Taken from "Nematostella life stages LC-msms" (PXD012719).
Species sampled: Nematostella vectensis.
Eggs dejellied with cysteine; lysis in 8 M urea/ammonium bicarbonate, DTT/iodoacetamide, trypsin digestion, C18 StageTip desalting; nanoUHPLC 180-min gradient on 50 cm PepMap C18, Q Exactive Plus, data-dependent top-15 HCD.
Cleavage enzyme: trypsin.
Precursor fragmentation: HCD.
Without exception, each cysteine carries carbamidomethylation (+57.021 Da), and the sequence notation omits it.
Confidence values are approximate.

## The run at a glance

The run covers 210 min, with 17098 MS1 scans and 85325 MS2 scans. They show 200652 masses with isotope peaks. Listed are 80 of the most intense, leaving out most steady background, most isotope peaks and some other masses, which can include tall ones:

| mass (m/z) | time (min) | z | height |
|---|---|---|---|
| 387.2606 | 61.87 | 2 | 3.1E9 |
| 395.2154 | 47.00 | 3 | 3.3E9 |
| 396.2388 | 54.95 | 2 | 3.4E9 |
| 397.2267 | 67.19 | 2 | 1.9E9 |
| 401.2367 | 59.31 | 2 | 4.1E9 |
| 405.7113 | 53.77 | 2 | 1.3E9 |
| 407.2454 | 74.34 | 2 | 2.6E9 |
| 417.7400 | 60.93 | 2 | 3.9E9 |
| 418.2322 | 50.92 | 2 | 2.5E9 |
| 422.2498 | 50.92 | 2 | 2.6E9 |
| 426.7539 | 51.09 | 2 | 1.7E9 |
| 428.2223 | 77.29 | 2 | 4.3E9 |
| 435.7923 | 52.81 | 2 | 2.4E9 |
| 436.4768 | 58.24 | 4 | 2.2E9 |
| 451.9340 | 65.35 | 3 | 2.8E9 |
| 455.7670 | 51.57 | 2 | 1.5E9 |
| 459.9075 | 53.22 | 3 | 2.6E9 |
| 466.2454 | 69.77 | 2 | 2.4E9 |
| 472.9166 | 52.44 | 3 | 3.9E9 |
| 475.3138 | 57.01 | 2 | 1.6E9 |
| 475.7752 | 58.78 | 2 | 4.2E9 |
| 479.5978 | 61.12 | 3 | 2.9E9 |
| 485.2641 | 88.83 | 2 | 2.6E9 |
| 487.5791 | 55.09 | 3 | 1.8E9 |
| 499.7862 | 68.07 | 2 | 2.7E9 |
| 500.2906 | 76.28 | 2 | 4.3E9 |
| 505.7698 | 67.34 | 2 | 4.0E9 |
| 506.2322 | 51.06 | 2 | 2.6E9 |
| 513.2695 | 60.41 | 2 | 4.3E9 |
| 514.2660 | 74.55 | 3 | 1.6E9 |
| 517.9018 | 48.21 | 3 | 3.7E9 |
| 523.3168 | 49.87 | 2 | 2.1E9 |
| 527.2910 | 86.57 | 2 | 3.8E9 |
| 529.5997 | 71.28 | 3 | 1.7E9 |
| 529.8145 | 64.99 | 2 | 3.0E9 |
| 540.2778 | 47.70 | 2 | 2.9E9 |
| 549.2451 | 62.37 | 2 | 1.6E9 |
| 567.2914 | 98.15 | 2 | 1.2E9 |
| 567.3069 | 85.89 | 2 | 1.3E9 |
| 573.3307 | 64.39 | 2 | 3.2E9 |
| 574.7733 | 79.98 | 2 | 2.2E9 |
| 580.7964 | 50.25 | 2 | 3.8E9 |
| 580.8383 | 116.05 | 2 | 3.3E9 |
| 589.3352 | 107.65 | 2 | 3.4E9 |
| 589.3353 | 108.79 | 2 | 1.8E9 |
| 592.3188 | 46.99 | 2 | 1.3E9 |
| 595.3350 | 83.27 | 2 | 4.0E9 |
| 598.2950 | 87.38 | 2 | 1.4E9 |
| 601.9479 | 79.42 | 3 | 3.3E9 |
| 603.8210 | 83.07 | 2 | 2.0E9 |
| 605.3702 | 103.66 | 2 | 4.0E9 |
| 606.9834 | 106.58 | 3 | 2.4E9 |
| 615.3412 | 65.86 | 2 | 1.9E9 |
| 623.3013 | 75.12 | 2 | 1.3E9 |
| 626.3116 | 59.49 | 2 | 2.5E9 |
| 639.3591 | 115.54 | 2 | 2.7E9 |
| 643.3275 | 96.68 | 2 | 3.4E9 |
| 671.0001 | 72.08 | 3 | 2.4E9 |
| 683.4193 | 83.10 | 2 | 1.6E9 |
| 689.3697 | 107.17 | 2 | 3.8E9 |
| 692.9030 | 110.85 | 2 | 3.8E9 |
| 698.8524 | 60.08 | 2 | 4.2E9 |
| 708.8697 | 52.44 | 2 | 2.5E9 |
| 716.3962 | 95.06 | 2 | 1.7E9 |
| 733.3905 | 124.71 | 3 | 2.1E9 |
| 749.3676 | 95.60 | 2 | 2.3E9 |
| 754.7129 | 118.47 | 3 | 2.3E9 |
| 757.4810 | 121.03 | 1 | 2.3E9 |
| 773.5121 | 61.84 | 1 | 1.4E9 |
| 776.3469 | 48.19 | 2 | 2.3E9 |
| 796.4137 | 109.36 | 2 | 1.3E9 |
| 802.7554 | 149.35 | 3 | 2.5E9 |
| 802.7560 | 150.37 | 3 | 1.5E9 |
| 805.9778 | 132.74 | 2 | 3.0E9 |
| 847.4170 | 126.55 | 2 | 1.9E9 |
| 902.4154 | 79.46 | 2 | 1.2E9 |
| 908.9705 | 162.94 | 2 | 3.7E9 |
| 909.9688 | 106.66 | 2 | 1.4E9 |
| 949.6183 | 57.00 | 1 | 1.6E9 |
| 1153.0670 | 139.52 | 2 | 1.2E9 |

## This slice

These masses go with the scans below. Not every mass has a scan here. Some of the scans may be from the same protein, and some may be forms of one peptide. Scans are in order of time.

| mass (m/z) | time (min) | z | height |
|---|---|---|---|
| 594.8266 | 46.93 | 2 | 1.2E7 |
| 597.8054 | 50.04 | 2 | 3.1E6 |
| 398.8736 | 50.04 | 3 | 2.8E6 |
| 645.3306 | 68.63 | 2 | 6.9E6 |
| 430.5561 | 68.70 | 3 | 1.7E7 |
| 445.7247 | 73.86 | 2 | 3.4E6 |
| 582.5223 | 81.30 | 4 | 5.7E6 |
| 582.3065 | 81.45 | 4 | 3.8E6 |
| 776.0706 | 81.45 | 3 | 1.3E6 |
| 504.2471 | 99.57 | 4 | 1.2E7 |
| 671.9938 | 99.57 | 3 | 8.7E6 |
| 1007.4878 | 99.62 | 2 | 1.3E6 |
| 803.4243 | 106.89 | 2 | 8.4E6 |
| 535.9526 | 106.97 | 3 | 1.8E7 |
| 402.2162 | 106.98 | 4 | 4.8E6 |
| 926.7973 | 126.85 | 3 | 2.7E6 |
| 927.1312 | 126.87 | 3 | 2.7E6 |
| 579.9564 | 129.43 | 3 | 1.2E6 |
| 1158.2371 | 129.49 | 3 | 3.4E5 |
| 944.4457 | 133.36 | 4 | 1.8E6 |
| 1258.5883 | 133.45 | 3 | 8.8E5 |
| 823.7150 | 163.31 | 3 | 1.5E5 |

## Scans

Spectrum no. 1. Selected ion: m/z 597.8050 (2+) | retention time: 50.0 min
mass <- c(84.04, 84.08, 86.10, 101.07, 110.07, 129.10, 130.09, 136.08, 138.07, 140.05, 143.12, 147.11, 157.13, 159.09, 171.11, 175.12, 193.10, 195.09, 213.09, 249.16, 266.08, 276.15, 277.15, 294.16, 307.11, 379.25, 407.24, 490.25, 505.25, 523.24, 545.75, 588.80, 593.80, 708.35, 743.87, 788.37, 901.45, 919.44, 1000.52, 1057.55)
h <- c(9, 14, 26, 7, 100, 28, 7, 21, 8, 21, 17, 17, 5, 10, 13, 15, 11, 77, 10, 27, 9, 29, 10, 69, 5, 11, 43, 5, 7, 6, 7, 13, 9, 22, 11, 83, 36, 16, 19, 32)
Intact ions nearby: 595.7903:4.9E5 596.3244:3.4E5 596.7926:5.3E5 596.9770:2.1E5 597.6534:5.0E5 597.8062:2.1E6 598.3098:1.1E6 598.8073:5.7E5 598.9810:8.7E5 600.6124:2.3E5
Fragment annotation:
y1 +R	175.12
y4 +CAV	505.25
y7 +PGE	788.37
y8 +L	901.45
y9 +V	1000.52
y10 +G	1057.55
b2 +HG	195.09
b3 +V	294.16
b4 +L	407.24
b3-H2O	276.15
a4	379.25
parent-H2O 2+	588.80
int AV-CO	143.12
int AV	171.11
imm. E-H2O	84.04
imm. L/I	86.10
imm. H	110.07
Candidates:
1) HGVLPGECAVR: confident, 99%
From: Hcy-binding domain-containing protein (NEMVEDRAFT_v1g178461, A7RIN5)

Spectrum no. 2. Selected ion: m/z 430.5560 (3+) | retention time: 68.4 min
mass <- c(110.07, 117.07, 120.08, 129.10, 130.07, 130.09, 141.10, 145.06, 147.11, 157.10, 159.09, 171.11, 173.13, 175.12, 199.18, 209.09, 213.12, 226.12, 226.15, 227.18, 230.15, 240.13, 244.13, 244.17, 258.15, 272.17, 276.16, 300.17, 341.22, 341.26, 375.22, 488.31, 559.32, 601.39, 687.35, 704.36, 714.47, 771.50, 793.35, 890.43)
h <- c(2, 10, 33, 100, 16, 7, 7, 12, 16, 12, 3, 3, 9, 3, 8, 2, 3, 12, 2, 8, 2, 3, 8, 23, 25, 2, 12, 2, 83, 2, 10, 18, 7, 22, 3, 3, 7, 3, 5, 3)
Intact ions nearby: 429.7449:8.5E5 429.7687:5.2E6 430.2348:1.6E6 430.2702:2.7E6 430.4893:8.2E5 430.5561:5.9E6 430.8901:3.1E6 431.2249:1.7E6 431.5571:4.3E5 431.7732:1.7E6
Fragment annotation:
y1 +K	147.11
y2 +P	244.17
y3 +P	341.22
y3 2+	171.11
y6 +TFD	704.36
y7 +W	890.43
b2 +GV	157.10
b6	687.35
y1-NH3	130.09
y2-H2O	226.15
a2	129.10
a3	244.13
imm. F	120.08
imm. W	159.09
Candidates:
1) GVDKWTFDPPK: confident, 99%
From: Ferritin (NEMVEDRAFT_v1g208427, A7S8I5)
Probable second peptide in the scan: SGLLLVEK, charge 2, m/z 429.77; its peaks: b2 145.06, b3 258.15, y2 276.16, y3 375.22, y4 488.31, y5 601.39, y6 714.47, y7 771.50

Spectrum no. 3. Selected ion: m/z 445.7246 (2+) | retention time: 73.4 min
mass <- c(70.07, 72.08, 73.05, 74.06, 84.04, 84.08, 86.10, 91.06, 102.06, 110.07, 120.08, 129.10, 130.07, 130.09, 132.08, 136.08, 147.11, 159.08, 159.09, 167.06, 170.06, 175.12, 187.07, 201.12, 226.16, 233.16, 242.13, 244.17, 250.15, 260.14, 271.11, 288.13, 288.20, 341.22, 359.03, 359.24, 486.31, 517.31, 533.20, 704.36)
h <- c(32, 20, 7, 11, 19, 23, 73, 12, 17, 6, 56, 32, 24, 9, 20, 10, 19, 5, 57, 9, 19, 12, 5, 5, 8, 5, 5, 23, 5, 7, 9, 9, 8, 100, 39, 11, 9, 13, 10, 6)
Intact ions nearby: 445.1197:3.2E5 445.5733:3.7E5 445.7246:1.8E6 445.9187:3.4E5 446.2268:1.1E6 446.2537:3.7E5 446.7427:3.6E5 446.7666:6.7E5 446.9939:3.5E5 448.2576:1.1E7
Relative to scan 2, this peptide measures about 399.21 Da lighter. Recurring here: that scan's y1, y2, y3 and y6. Shifted by that mass: scan 2's b6 to 288.13 (b2 here).
Fragment annotation:
y1 +K	147.11
y2 +P	244.17
y3 +P	341.22
y6 +TFD	704.36
b2 +WT	288.13
y1-H2O	129.10
y1-NH3	130.09
y2-H2O	226.16
a2	260.14
imm. P	70.07
imm. T	74.06
imm. K-NH3	84.08
imm. F	120.08
imm. W	159.09
Candidates:
1) WTFDPPK: confident, 99%
From: Ferritin (NEMVEDRAFT_v1g208427, A7S8I5)

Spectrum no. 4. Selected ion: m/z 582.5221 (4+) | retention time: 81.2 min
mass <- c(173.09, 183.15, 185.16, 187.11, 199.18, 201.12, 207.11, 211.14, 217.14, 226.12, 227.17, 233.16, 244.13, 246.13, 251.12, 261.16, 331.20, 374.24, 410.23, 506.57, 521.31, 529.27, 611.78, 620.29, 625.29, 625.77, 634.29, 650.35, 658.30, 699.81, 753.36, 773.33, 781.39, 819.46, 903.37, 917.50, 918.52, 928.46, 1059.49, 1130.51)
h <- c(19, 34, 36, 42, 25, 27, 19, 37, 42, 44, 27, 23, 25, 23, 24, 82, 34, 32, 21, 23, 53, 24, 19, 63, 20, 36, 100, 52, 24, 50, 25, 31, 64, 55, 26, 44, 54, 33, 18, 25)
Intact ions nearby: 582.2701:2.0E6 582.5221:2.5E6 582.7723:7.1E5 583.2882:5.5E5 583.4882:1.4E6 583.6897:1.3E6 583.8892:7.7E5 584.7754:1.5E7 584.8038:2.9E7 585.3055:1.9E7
Fragment annotation:
y2 +NK	261.16
y3 +L	374.24
y4 +F	521.31
y5 +E	650.35
y6 +M	781.39
y7 +F	928.46
y12 2+	753.36
b5	529.27
b6 +E	658.30
b9 +YTH	1059.49
b10 +A	1130.51
b11 2+ +H	634.29
b12 2+ +M	699.81
b13 2+ +F	773.33
b15 2+ +ME	903.37
y2-NH3	244.13
b11-H2O 2+	625.29
b11-NH3 2+	625.77
Candidates:
1) KAAEEEYTHAHMFMEFLNK with an M+1 precursor: confident, 99%
From: Ferritin (NEMVEDRAFT_v1g208427, A7S8I5)

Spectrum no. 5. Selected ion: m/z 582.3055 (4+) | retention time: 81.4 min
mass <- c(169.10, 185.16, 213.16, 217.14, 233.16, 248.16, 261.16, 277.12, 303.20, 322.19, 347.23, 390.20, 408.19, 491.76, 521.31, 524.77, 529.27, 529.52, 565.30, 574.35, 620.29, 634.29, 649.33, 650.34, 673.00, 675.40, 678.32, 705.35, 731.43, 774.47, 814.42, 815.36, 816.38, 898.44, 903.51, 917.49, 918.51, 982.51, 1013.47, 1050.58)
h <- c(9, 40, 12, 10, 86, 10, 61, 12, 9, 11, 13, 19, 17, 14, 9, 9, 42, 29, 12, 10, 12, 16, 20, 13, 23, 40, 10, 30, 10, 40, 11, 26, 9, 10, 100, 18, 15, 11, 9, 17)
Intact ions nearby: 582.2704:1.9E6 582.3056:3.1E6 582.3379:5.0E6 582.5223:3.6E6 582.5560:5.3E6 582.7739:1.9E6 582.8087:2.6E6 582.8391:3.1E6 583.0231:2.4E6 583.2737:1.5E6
Fragment annotation:
y5	678.32
y6 +H	815.36
y6 2+	408.19
y17 3+	649.33
y18 3+ +A	673.00
y19 3+ +P	705.35
y19 4+	529.27
b2 +LV	213.16
b6-H2O	521.31
b8-H2O	774.47
a2	185.16
y19 4+ isotope	529.52
Candidates:
1) LVPATGRPFSPAFAVHEDTWK: probable, 90%
From: Hcy-binding domain-containing protein (NEMVEDRAFT_v1g178461, A7RIN5)

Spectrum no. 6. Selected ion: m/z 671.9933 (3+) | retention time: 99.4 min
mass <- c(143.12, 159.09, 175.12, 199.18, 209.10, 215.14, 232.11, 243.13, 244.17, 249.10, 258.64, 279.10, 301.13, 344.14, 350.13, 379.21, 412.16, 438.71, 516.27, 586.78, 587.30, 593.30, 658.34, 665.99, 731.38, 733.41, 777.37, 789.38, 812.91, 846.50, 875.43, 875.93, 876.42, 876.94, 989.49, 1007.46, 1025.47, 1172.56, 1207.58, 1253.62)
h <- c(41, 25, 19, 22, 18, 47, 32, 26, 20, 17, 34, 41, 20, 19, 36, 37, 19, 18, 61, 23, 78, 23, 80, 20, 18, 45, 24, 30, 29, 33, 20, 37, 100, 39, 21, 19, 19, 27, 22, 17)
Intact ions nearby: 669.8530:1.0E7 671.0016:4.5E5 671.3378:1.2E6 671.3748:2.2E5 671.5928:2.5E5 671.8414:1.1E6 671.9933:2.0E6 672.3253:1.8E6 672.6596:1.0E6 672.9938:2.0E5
Fragment annotation:
y1 +R	175.12
y3 +FG	379.21
y4 +H	516.27
y4 2+	258.64
y5 +A	587.30
y6 +A	658.34
y7 +M	789.38
y8 +S	876.42
y8 2+	438.71
y9 +L	989.49
y11 +TY	1253.62
y13 2+ +HY	777.37
b2 +EL	243.13
b8	1025.47
b8-H2O	1007.46
b10-H2O	1207.58
a2	215.14
parent-H2O 3+	665.99
int AH	209.10
int HY	301.13
Candidates:
1) ELFAHYTYLSMAAHFGR: confident, 99%
From: Ferritin (NEMVEDRAFT_v1g208427, A7S8I5)

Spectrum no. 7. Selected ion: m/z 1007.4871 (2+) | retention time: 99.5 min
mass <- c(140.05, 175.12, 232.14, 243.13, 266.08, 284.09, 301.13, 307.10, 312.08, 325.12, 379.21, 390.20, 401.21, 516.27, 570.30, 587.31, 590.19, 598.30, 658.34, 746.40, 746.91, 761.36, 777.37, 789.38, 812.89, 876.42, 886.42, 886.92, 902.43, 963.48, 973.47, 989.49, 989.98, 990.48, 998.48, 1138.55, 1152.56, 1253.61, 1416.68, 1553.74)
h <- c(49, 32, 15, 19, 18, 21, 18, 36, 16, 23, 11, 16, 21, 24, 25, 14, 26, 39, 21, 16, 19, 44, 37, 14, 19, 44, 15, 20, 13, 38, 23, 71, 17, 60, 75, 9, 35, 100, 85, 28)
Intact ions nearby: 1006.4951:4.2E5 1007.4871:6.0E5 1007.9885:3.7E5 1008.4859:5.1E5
Same neutral mass as scan 6, at another charge and at about the same time. The peaks in common include that scan's y4, y5, y6, y7, y8, y9, y11 and y13 2+.
Fragment annotation:
y1 +R	175.12
y2 +G	232.14
y3 +F	379.21
y4 +H	516.27
y5 +A	587.31
y6 +A	658.34
y7 +M	789.38
y8 +S	876.42
y9 +L	989.49
y10 +Y	1152.56
y11 +T	1253.61
y12 +Y	1416.68
y13 +H	1553.74
y13 2+	777.37
y14 2+ +A	812.89
y15 2+ +F	886.42
b2 +EL	243.13
b3 +F	390.20
b5 +AH	598.30
b6 +Y	761.36
b9 +TYL	1138.55
a5	570.30
parent-H2O 2+	998.48
int HY	301.13
y15 2+ isotope	886.92
Candidates:
1) ELFAHYTYLSMAAHFGR: confident, 99%
From: Ferritin (NEMVEDRAFT_v1g208427, A7S8I5)

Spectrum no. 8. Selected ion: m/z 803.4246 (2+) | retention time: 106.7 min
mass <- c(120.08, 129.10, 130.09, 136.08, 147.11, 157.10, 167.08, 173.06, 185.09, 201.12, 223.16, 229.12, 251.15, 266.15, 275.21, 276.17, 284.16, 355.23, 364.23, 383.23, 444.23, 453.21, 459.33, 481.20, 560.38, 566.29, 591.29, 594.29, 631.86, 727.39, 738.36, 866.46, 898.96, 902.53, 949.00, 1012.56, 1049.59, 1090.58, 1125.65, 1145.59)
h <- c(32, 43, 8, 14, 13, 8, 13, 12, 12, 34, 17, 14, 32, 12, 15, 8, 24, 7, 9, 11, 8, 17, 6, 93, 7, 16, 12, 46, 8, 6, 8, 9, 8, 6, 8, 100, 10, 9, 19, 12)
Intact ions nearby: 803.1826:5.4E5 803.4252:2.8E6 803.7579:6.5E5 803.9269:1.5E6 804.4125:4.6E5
Fragment annotation:
y1 +K	147.11
y2 +K	275.21
y9	1012.56
y10 +L	1125.65
y11 2+ +H	631.86
b4	481.20
b5 +L	594.29
y1-H2O	129.10
y1-NH3	130.09
a4	453.21
a5	566.29
int DI-CO	201.12
int IH-CO	223.16
int DI	229.12
int IH	251.15
int FK	276.17
int IHL	364.23
int PGFAA	444.23
int PGFAAF	591.29
imm. F	120.08
Candidates:
1) DDIHLPGFAAFFKK: probable, 90%
From: Ferritin (NEMVEDRAFT_v1g208427, A7S8I5)

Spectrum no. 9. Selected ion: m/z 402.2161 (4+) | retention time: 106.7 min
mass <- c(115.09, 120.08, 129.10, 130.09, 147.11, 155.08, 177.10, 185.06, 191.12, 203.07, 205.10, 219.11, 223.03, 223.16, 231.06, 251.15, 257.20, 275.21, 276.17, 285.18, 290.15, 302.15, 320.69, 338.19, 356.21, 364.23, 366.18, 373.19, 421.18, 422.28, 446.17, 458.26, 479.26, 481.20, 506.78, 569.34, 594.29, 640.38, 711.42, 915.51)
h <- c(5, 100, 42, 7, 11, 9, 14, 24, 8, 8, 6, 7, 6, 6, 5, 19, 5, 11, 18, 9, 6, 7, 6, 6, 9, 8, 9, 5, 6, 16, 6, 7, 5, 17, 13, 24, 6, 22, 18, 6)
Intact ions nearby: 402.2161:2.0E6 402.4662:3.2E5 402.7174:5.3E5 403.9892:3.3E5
The same neutral mass as scan 8, in a different charge state and at about the same time. Shared peaks include that scan's b4, b5, y1 and y2.
Fragment annotation:
y1 +K	147.11
y2 +K	275.21
y3 +F	422.28
y4 +F	569.34
y4 2+	285.18
y5 +A	640.38
y5 2+	320.69
y6 +A	711.42
y6 2+	356.21
y8 +GF	915.51
y8 2+	458.26
y9 2+ +P	506.78
y9 3+	338.19
b2 +DD	231.06
b4 +IH	481.20
b5 +L	594.29
y1-H2O	129.10
y1-NH3	130.09
y2-H2O	257.20
a2	203.07
int PG	155.08
int GF-CO	177.10
int FA-CO	191.12
int GF	205.10
int FA	219.11
int IH-CO	223.16
int IH	251.15
int FK	276.17
int FAA	290.15
int PGF	302.15
int IHL	364.23
int DIH	366.18
int PGFA	373.19
int DIHL	479.26
imm. F	120.08
Candidates:
1) DDIHLPGFAAFFKK: confident, 99%
From: Ferritin (NEMVEDRAFT_v1g208427, A7S8I5)

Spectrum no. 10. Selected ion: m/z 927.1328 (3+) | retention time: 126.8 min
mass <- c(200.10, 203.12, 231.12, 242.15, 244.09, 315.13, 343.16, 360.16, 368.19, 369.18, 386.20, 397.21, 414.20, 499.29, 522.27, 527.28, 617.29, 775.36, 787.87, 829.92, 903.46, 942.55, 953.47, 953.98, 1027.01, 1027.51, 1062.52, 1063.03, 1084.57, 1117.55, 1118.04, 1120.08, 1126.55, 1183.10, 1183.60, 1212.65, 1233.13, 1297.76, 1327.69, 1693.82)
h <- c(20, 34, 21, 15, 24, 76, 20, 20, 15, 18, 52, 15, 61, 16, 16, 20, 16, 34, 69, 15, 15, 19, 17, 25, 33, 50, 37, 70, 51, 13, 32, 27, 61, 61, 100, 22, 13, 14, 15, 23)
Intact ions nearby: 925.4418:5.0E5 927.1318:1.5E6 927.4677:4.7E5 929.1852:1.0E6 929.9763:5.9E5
Fragment annotation:
y3 +SYK	397.21
y5 +GY	617.29
y7 +SA	775.36
y10 +PLV	1084.57
y11 +K	1212.65
y12 +D	1327.69
y17 2+	953.47
y18 2+ +F	1027.01
y19 2+ +A	1062.52
y20 2+ +Q	1126.55
y21 2+ +I	1183.10
b3 +AGA	200.10
b4 +D	315.13
b5 +V	414.20
b6 +I	527.28
y20-H2O 2+	1117.55
y20-NH3 2+	1118.04
a5	386.20
a6	499.29
int IQ	242.15
int QD	244.09
int GADV	343.16
y17 2+ isotope	953.98
y18 2+ isotope	1027.51
y19 2+ isotope	1063.03
y21 2+ isotope	1183.60
Candidates:
1) AGADVIQAFTFAMQDKPLVSAGYSYK with an M+1 precursor: confident, 99%
From: Hcy-binding domain-containing protein (NEMVEDRAFT_v1g178461, A7RIN5)

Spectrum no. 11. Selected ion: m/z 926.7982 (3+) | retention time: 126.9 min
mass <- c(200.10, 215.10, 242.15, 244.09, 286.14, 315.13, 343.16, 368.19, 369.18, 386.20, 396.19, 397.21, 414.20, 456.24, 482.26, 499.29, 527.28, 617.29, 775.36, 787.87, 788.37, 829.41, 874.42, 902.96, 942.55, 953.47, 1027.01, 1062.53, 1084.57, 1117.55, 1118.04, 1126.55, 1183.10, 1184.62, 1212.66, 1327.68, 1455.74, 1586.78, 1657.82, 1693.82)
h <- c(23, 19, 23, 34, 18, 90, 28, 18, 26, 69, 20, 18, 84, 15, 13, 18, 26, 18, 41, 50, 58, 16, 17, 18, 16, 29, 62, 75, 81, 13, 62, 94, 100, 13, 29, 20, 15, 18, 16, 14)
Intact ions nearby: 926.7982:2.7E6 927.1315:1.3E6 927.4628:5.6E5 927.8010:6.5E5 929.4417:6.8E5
Fragment annotation:
y3 +SYK	397.21
y5 +GY	617.29
y7 +SA	775.36
y8 +V	874.42
y10 +PL	1084.57
y11 +K	1212.66
y12 +D	1327.68
y13 +Q	1455.74
y14 +M	1586.78
y15 +A	1657.82
y15 2+	829.41
y16 2+ +F	902.96
y17 2+ +T	953.47
y18 2+ +F	1027.01
y19 2+ +A	1062.53
y20 2+ +Q	1126.55
y21 2+ +I	1183.10
b3 +AGA	200.10
b4 +D	315.13
b5 +V	414.20
b6 +I	527.28
y20-H2O 2+	1117.55
y20-NH3 2+	1118.04
b5-H2O	396.19
a5	386.20
a6	499.29
int DV	215.10
int IQ	242.15
int QD	244.09
int ADV	286.14
int GADV	343.16
int DVIQ	456.24
Candidates:
1) AGADVIQAFTFAMQDKPLVSAGYSYK: confident, 99%
From: Hcy-binding domain-containing protein (NEMVEDRAFT_v1g178461, A7RIN5)

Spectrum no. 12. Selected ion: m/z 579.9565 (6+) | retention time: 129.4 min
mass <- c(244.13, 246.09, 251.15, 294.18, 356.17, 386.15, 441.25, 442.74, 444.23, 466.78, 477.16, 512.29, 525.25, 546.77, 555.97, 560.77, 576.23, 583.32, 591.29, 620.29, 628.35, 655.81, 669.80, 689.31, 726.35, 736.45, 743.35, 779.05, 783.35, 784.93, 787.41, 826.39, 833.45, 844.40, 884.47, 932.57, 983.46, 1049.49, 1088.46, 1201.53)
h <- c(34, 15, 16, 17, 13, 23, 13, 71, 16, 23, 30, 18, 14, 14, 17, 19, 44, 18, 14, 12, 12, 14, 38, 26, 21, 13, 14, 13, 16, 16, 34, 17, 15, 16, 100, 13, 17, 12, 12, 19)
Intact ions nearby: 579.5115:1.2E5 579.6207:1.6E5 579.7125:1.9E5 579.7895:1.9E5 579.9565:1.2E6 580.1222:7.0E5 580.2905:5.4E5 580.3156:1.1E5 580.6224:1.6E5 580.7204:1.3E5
Fragment annotation:
y2 +FK	294.18
y3 +F	441.25
y4 +A	512.29
y5 +A	583.32
y7 +GF	787.41
y8 +P	884.47
y8 2+	442.74
y21 3+	779.05
b6-H2O	743.35
b7-H2O	844.40
b9-H2O 2+	560.77
b11-H2O 2+	669.80
int IH	251.15
int FAH	356.17
int PGFAA	444.23
int PGFAAF	591.29
Candidates:
1) ELFAHYTYLSMAAHFGRDDIHLPGFAAFFK with an M+2 precursor: possible, 60%
2) anything else: possible, 40%
From: Ferritin (NEMVEDRAFT_v1g208427, A7S8I5), if the peptide is right

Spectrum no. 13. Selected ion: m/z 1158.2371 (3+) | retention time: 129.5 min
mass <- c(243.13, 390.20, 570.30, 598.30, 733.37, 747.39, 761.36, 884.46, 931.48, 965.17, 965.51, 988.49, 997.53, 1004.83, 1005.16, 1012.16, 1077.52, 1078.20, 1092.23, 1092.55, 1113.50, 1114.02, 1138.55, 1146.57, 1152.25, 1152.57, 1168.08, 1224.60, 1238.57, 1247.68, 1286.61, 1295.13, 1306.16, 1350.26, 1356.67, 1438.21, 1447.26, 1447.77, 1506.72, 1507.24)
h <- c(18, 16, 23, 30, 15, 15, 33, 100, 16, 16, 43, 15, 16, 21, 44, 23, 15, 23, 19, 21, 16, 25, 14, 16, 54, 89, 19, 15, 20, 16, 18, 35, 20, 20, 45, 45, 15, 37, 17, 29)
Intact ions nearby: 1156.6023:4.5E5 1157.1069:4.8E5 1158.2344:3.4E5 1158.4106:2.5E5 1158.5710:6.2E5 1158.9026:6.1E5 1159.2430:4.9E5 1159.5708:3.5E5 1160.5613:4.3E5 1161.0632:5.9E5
Relative to scan 7, this peptide measures about 1458.73 Da heavier. Recurring here: that scan's b2, b3, b5, b6 and b9. Shifted by that mass, divided by the ion's charge: that scan's y13 2+ to 1506.72 (y26 2+ here).
Fragment annotation:
y8	884.46
y9 +L	997.53
y11 +IH	1247.68
y21 2+	1168.08
y22 2+ +L	1224.60
y23 2+ +Y	1306.16
y24 2+ +T	1356.67
y25 2+ +Y	1438.21
y26 2+ +H	1506.72
b2 +EL	243.13
b3 +F	390.20
b5 +AH	598.30
b6 +Y	761.36
b9 +TYL	1138.55
b19 2+	1113.50
b21 2+ +IH	1238.57
b22 2+ +L	1295.13
b22-NH3 2+	1286.61
a5	570.30
a6	733.37
parent-H2O 3+	1152.25
parent-NH3 3+	1152.57
Candidates:
1) ELFAHYTYLSMAAHFGRDDIHLPGFAAFFK: probable, 90%
From: Ferritin (NEMVEDRAFT_v1g208427, A7S8I5)

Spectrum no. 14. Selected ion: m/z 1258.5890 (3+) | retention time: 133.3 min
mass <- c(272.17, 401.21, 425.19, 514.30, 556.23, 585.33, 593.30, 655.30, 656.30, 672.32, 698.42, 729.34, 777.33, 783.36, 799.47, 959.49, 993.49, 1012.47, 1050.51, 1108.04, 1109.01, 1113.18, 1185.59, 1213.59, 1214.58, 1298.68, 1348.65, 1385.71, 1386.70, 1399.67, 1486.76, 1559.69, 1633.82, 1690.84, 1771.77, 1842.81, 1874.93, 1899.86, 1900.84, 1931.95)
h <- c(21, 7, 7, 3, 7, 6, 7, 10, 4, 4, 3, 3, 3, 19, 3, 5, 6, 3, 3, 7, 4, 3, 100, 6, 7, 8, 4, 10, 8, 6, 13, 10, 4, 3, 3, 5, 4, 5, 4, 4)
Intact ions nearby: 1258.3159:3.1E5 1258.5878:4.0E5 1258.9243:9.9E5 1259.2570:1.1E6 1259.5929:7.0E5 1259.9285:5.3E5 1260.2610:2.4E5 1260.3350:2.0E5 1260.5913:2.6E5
Fragment annotation:
y2 +PR	272.17
y3 +E	401.21
y4 +L	514.30
y5 +A	585.33
y6 +L	698.42
y7 +T	799.47
y8 +C	959.49
y10 +PE	1185.59
y10 2+	593.30
y11 +I	1298.68
y12 +S	1385.71
y13 +T	1486.76
y14 +F	1633.82
y15 +G	1690.84
y17 +PS	1874.93
y18 +G	1931.95
y21 2+ +PDA	1108.04
b3 +THW	425.19
b4 +M	556.23
b5 +V	655.30
b6 +Q	783.36
b8 +PL	993.49
b9 +G	1050.51
b10 +Y	1213.59
b11 +W	1399.67
b12 +C	1559.69
b14 +PD	1771.77
b15 +A	1842.81
int PLGYWC	777.33
b10 isotope	1214.58
Candidates:
1) THWMVQPLGYWCPDAGPSGFTSIPECTLALEPR: confident, 99%
From: Hcy-binding domain-containing protein (NEMVEDRAFT_v1g178461, A7RIN5)

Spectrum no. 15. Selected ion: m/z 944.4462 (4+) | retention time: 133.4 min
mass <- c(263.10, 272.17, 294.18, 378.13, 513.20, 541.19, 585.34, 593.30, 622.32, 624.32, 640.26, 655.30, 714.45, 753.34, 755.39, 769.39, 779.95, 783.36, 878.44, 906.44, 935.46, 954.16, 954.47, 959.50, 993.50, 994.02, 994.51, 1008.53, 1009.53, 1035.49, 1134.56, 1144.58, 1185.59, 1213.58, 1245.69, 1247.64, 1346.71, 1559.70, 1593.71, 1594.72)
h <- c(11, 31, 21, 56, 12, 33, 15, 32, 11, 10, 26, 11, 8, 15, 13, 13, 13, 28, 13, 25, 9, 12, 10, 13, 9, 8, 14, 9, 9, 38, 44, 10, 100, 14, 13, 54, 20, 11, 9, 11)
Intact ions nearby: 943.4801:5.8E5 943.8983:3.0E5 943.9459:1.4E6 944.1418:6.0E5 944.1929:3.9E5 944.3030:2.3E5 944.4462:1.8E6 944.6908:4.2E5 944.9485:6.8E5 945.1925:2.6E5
Fragment annotation:
y2 +PR	272.17
y5 +ALE	585.34
y8 +CTL	959.50
y10 +PE	1185.59
y10 2+	593.30
b5	655.30
b6 +Q	783.36
b8 +PL	993.50
b10 +GY	1213.58
b12 +WC	1559.70
b8 isotope	994.51
Candidates:
1) THWMVQPLGYWCPDAGPSGFTSIPECTLALEPR with an M+1 precursor: probable, 90%
From: Hcy-binding domain-containing protein (NEMVEDRAFT_v1g178461, A7RIN5)

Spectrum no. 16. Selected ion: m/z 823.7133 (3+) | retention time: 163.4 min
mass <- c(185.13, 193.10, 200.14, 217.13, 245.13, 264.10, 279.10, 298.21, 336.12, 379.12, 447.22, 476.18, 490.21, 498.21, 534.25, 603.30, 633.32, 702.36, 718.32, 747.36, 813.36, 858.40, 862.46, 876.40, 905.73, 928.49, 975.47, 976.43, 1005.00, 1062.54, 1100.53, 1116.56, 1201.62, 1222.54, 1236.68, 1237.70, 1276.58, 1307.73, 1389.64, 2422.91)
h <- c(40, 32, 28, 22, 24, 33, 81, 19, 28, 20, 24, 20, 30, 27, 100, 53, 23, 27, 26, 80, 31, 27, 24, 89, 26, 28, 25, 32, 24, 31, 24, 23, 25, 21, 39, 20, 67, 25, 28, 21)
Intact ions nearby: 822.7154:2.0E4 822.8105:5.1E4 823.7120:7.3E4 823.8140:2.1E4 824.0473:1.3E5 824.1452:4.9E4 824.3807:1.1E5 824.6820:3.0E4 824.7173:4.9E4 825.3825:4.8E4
Fragment annotation:
y4	447.22
y5 +S	534.25
y6 +V	633.32
y7 +N	747.36
y8 +E	876.40
y9 +V	975.47
y12 +DDA	1276.58
y13 +L	1389.64
b2 +[Carbamyl]-GY	264.10
b3 +D	379.12
b4 +P	476.18
y8-H2O	858.40
int PFMN	490.21
int PFMNL	603.30
int PFMNLV	702.36
Candidates:
1) [Carbamyl]-GYDPFMNLVLDDAVENVSGNEK: probable, 85%
2) anything else: unlikely, 15%
From: Small nuclear ribonucleoprotein G (NEMVEDRAFT_v1g238540, A7RII4)

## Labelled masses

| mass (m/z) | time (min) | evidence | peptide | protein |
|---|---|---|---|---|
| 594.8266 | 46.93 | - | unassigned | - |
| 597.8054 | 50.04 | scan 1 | HGVLPGECAVR | Hcy-binding domain-containing protein (A7RIN5) |
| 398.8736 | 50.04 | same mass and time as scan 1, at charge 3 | HGVLPGECAVR | Hcy-binding domain-containing protein (A7RIN5) |
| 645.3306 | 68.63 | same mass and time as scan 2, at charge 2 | GVDKWTFDPPK | Ferritin (A7S8I5) |
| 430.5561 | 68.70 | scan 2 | GVDKWTFDPPK | Ferritin (A7S8I5) |
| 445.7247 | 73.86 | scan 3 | WTFDPPK | Ferritin (A7S8I5) |
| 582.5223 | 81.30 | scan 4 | KAAEEEYTHAHMFMEFLNK with an M+1 precursor | Ferritin (A7S8I5) |
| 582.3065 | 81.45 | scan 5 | LVPATGRPFSPAFAVHEDTWK | Hcy-binding domain-containing protein (A7RIN5) |
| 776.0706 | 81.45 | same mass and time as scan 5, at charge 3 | LVPATGRPFSPAFAVHEDTWK | Hcy-binding domain-containing protein (A7RIN5) |
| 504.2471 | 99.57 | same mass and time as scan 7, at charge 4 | ELFAHYTYLSMAAHFGR | Ferritin (A7S8I5) |
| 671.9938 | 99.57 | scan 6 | ELFAHYTYLSMAAHFGR | Ferritin (A7S8I5) |
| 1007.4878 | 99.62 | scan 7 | ELFAHYTYLSMAAHFGR | Ferritin (A7S8I5) |
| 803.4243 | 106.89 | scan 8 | DDIHLPGFAAFFKK | Ferritin (A7S8I5) |
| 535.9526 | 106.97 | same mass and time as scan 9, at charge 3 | DDIHLPGFAAFFKK | Ferritin (A7S8I5) |
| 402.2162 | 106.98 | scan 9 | DDIHLPGFAAFFKK | Ferritin (A7S8I5) |
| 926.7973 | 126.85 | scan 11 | AGADVIQAFTFAMQDKPLVSAGYSYK | Hcy-binding domain-containing protein (A7RIN5) |
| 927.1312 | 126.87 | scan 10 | AGADVIQAFTFAMQDKPLVSAGYSYK with an M+1 precursor | Hcy-binding domain-containing protein (A7RIN5) |
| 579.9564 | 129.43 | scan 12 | ELFAHYTYLSMAAHFGRDDIHLPGFAAFFK with an M+2 precursor (uncertain) | Ferritin (A7S8I5), if the peptide is right |
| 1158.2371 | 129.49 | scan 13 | ELFAHYTYLSMAAHFGRDDIHLPGFAAFFK | Ferritin (A7S8I5) |
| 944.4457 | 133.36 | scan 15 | THWMVQPLGYWCPDAGPSGFTSIPECTLALEPR with an M+1 precursor | Hcy-binding domain-containing protein (A7RIN5) |
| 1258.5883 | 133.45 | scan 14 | THWMVQPLGYWCPDAGPSGFTSIPECTLALEPR | Hcy-binding domain-containing protein (A7RIN5) |
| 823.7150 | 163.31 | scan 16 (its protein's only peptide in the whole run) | [Carbamyl]-GYDPFMNLVLDDAVENVSGNEK | Small nuclear ribonucleoprotein G (A7RII4) (rests on one peptide) |

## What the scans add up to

- Scans 1, 5, 10, 11, 14 and 15: 4 peptides of Hcy-binding domain-containing protein (NEMVEDRAFT_v1g178461, A7RIN5). These scans cover residues 60-85, 187-197, 235-267 and 348-368 of its 374 residues.
- Scans 2, 3, 4, 6, 7, 8, 9 and 13: 6 peptides of Ferritin (NEMVEDRAFT_v1g208427, A7S8I5). These scans cover residues 39-49 and 100-148 of its 248 residues. Scan 12 may belong here too.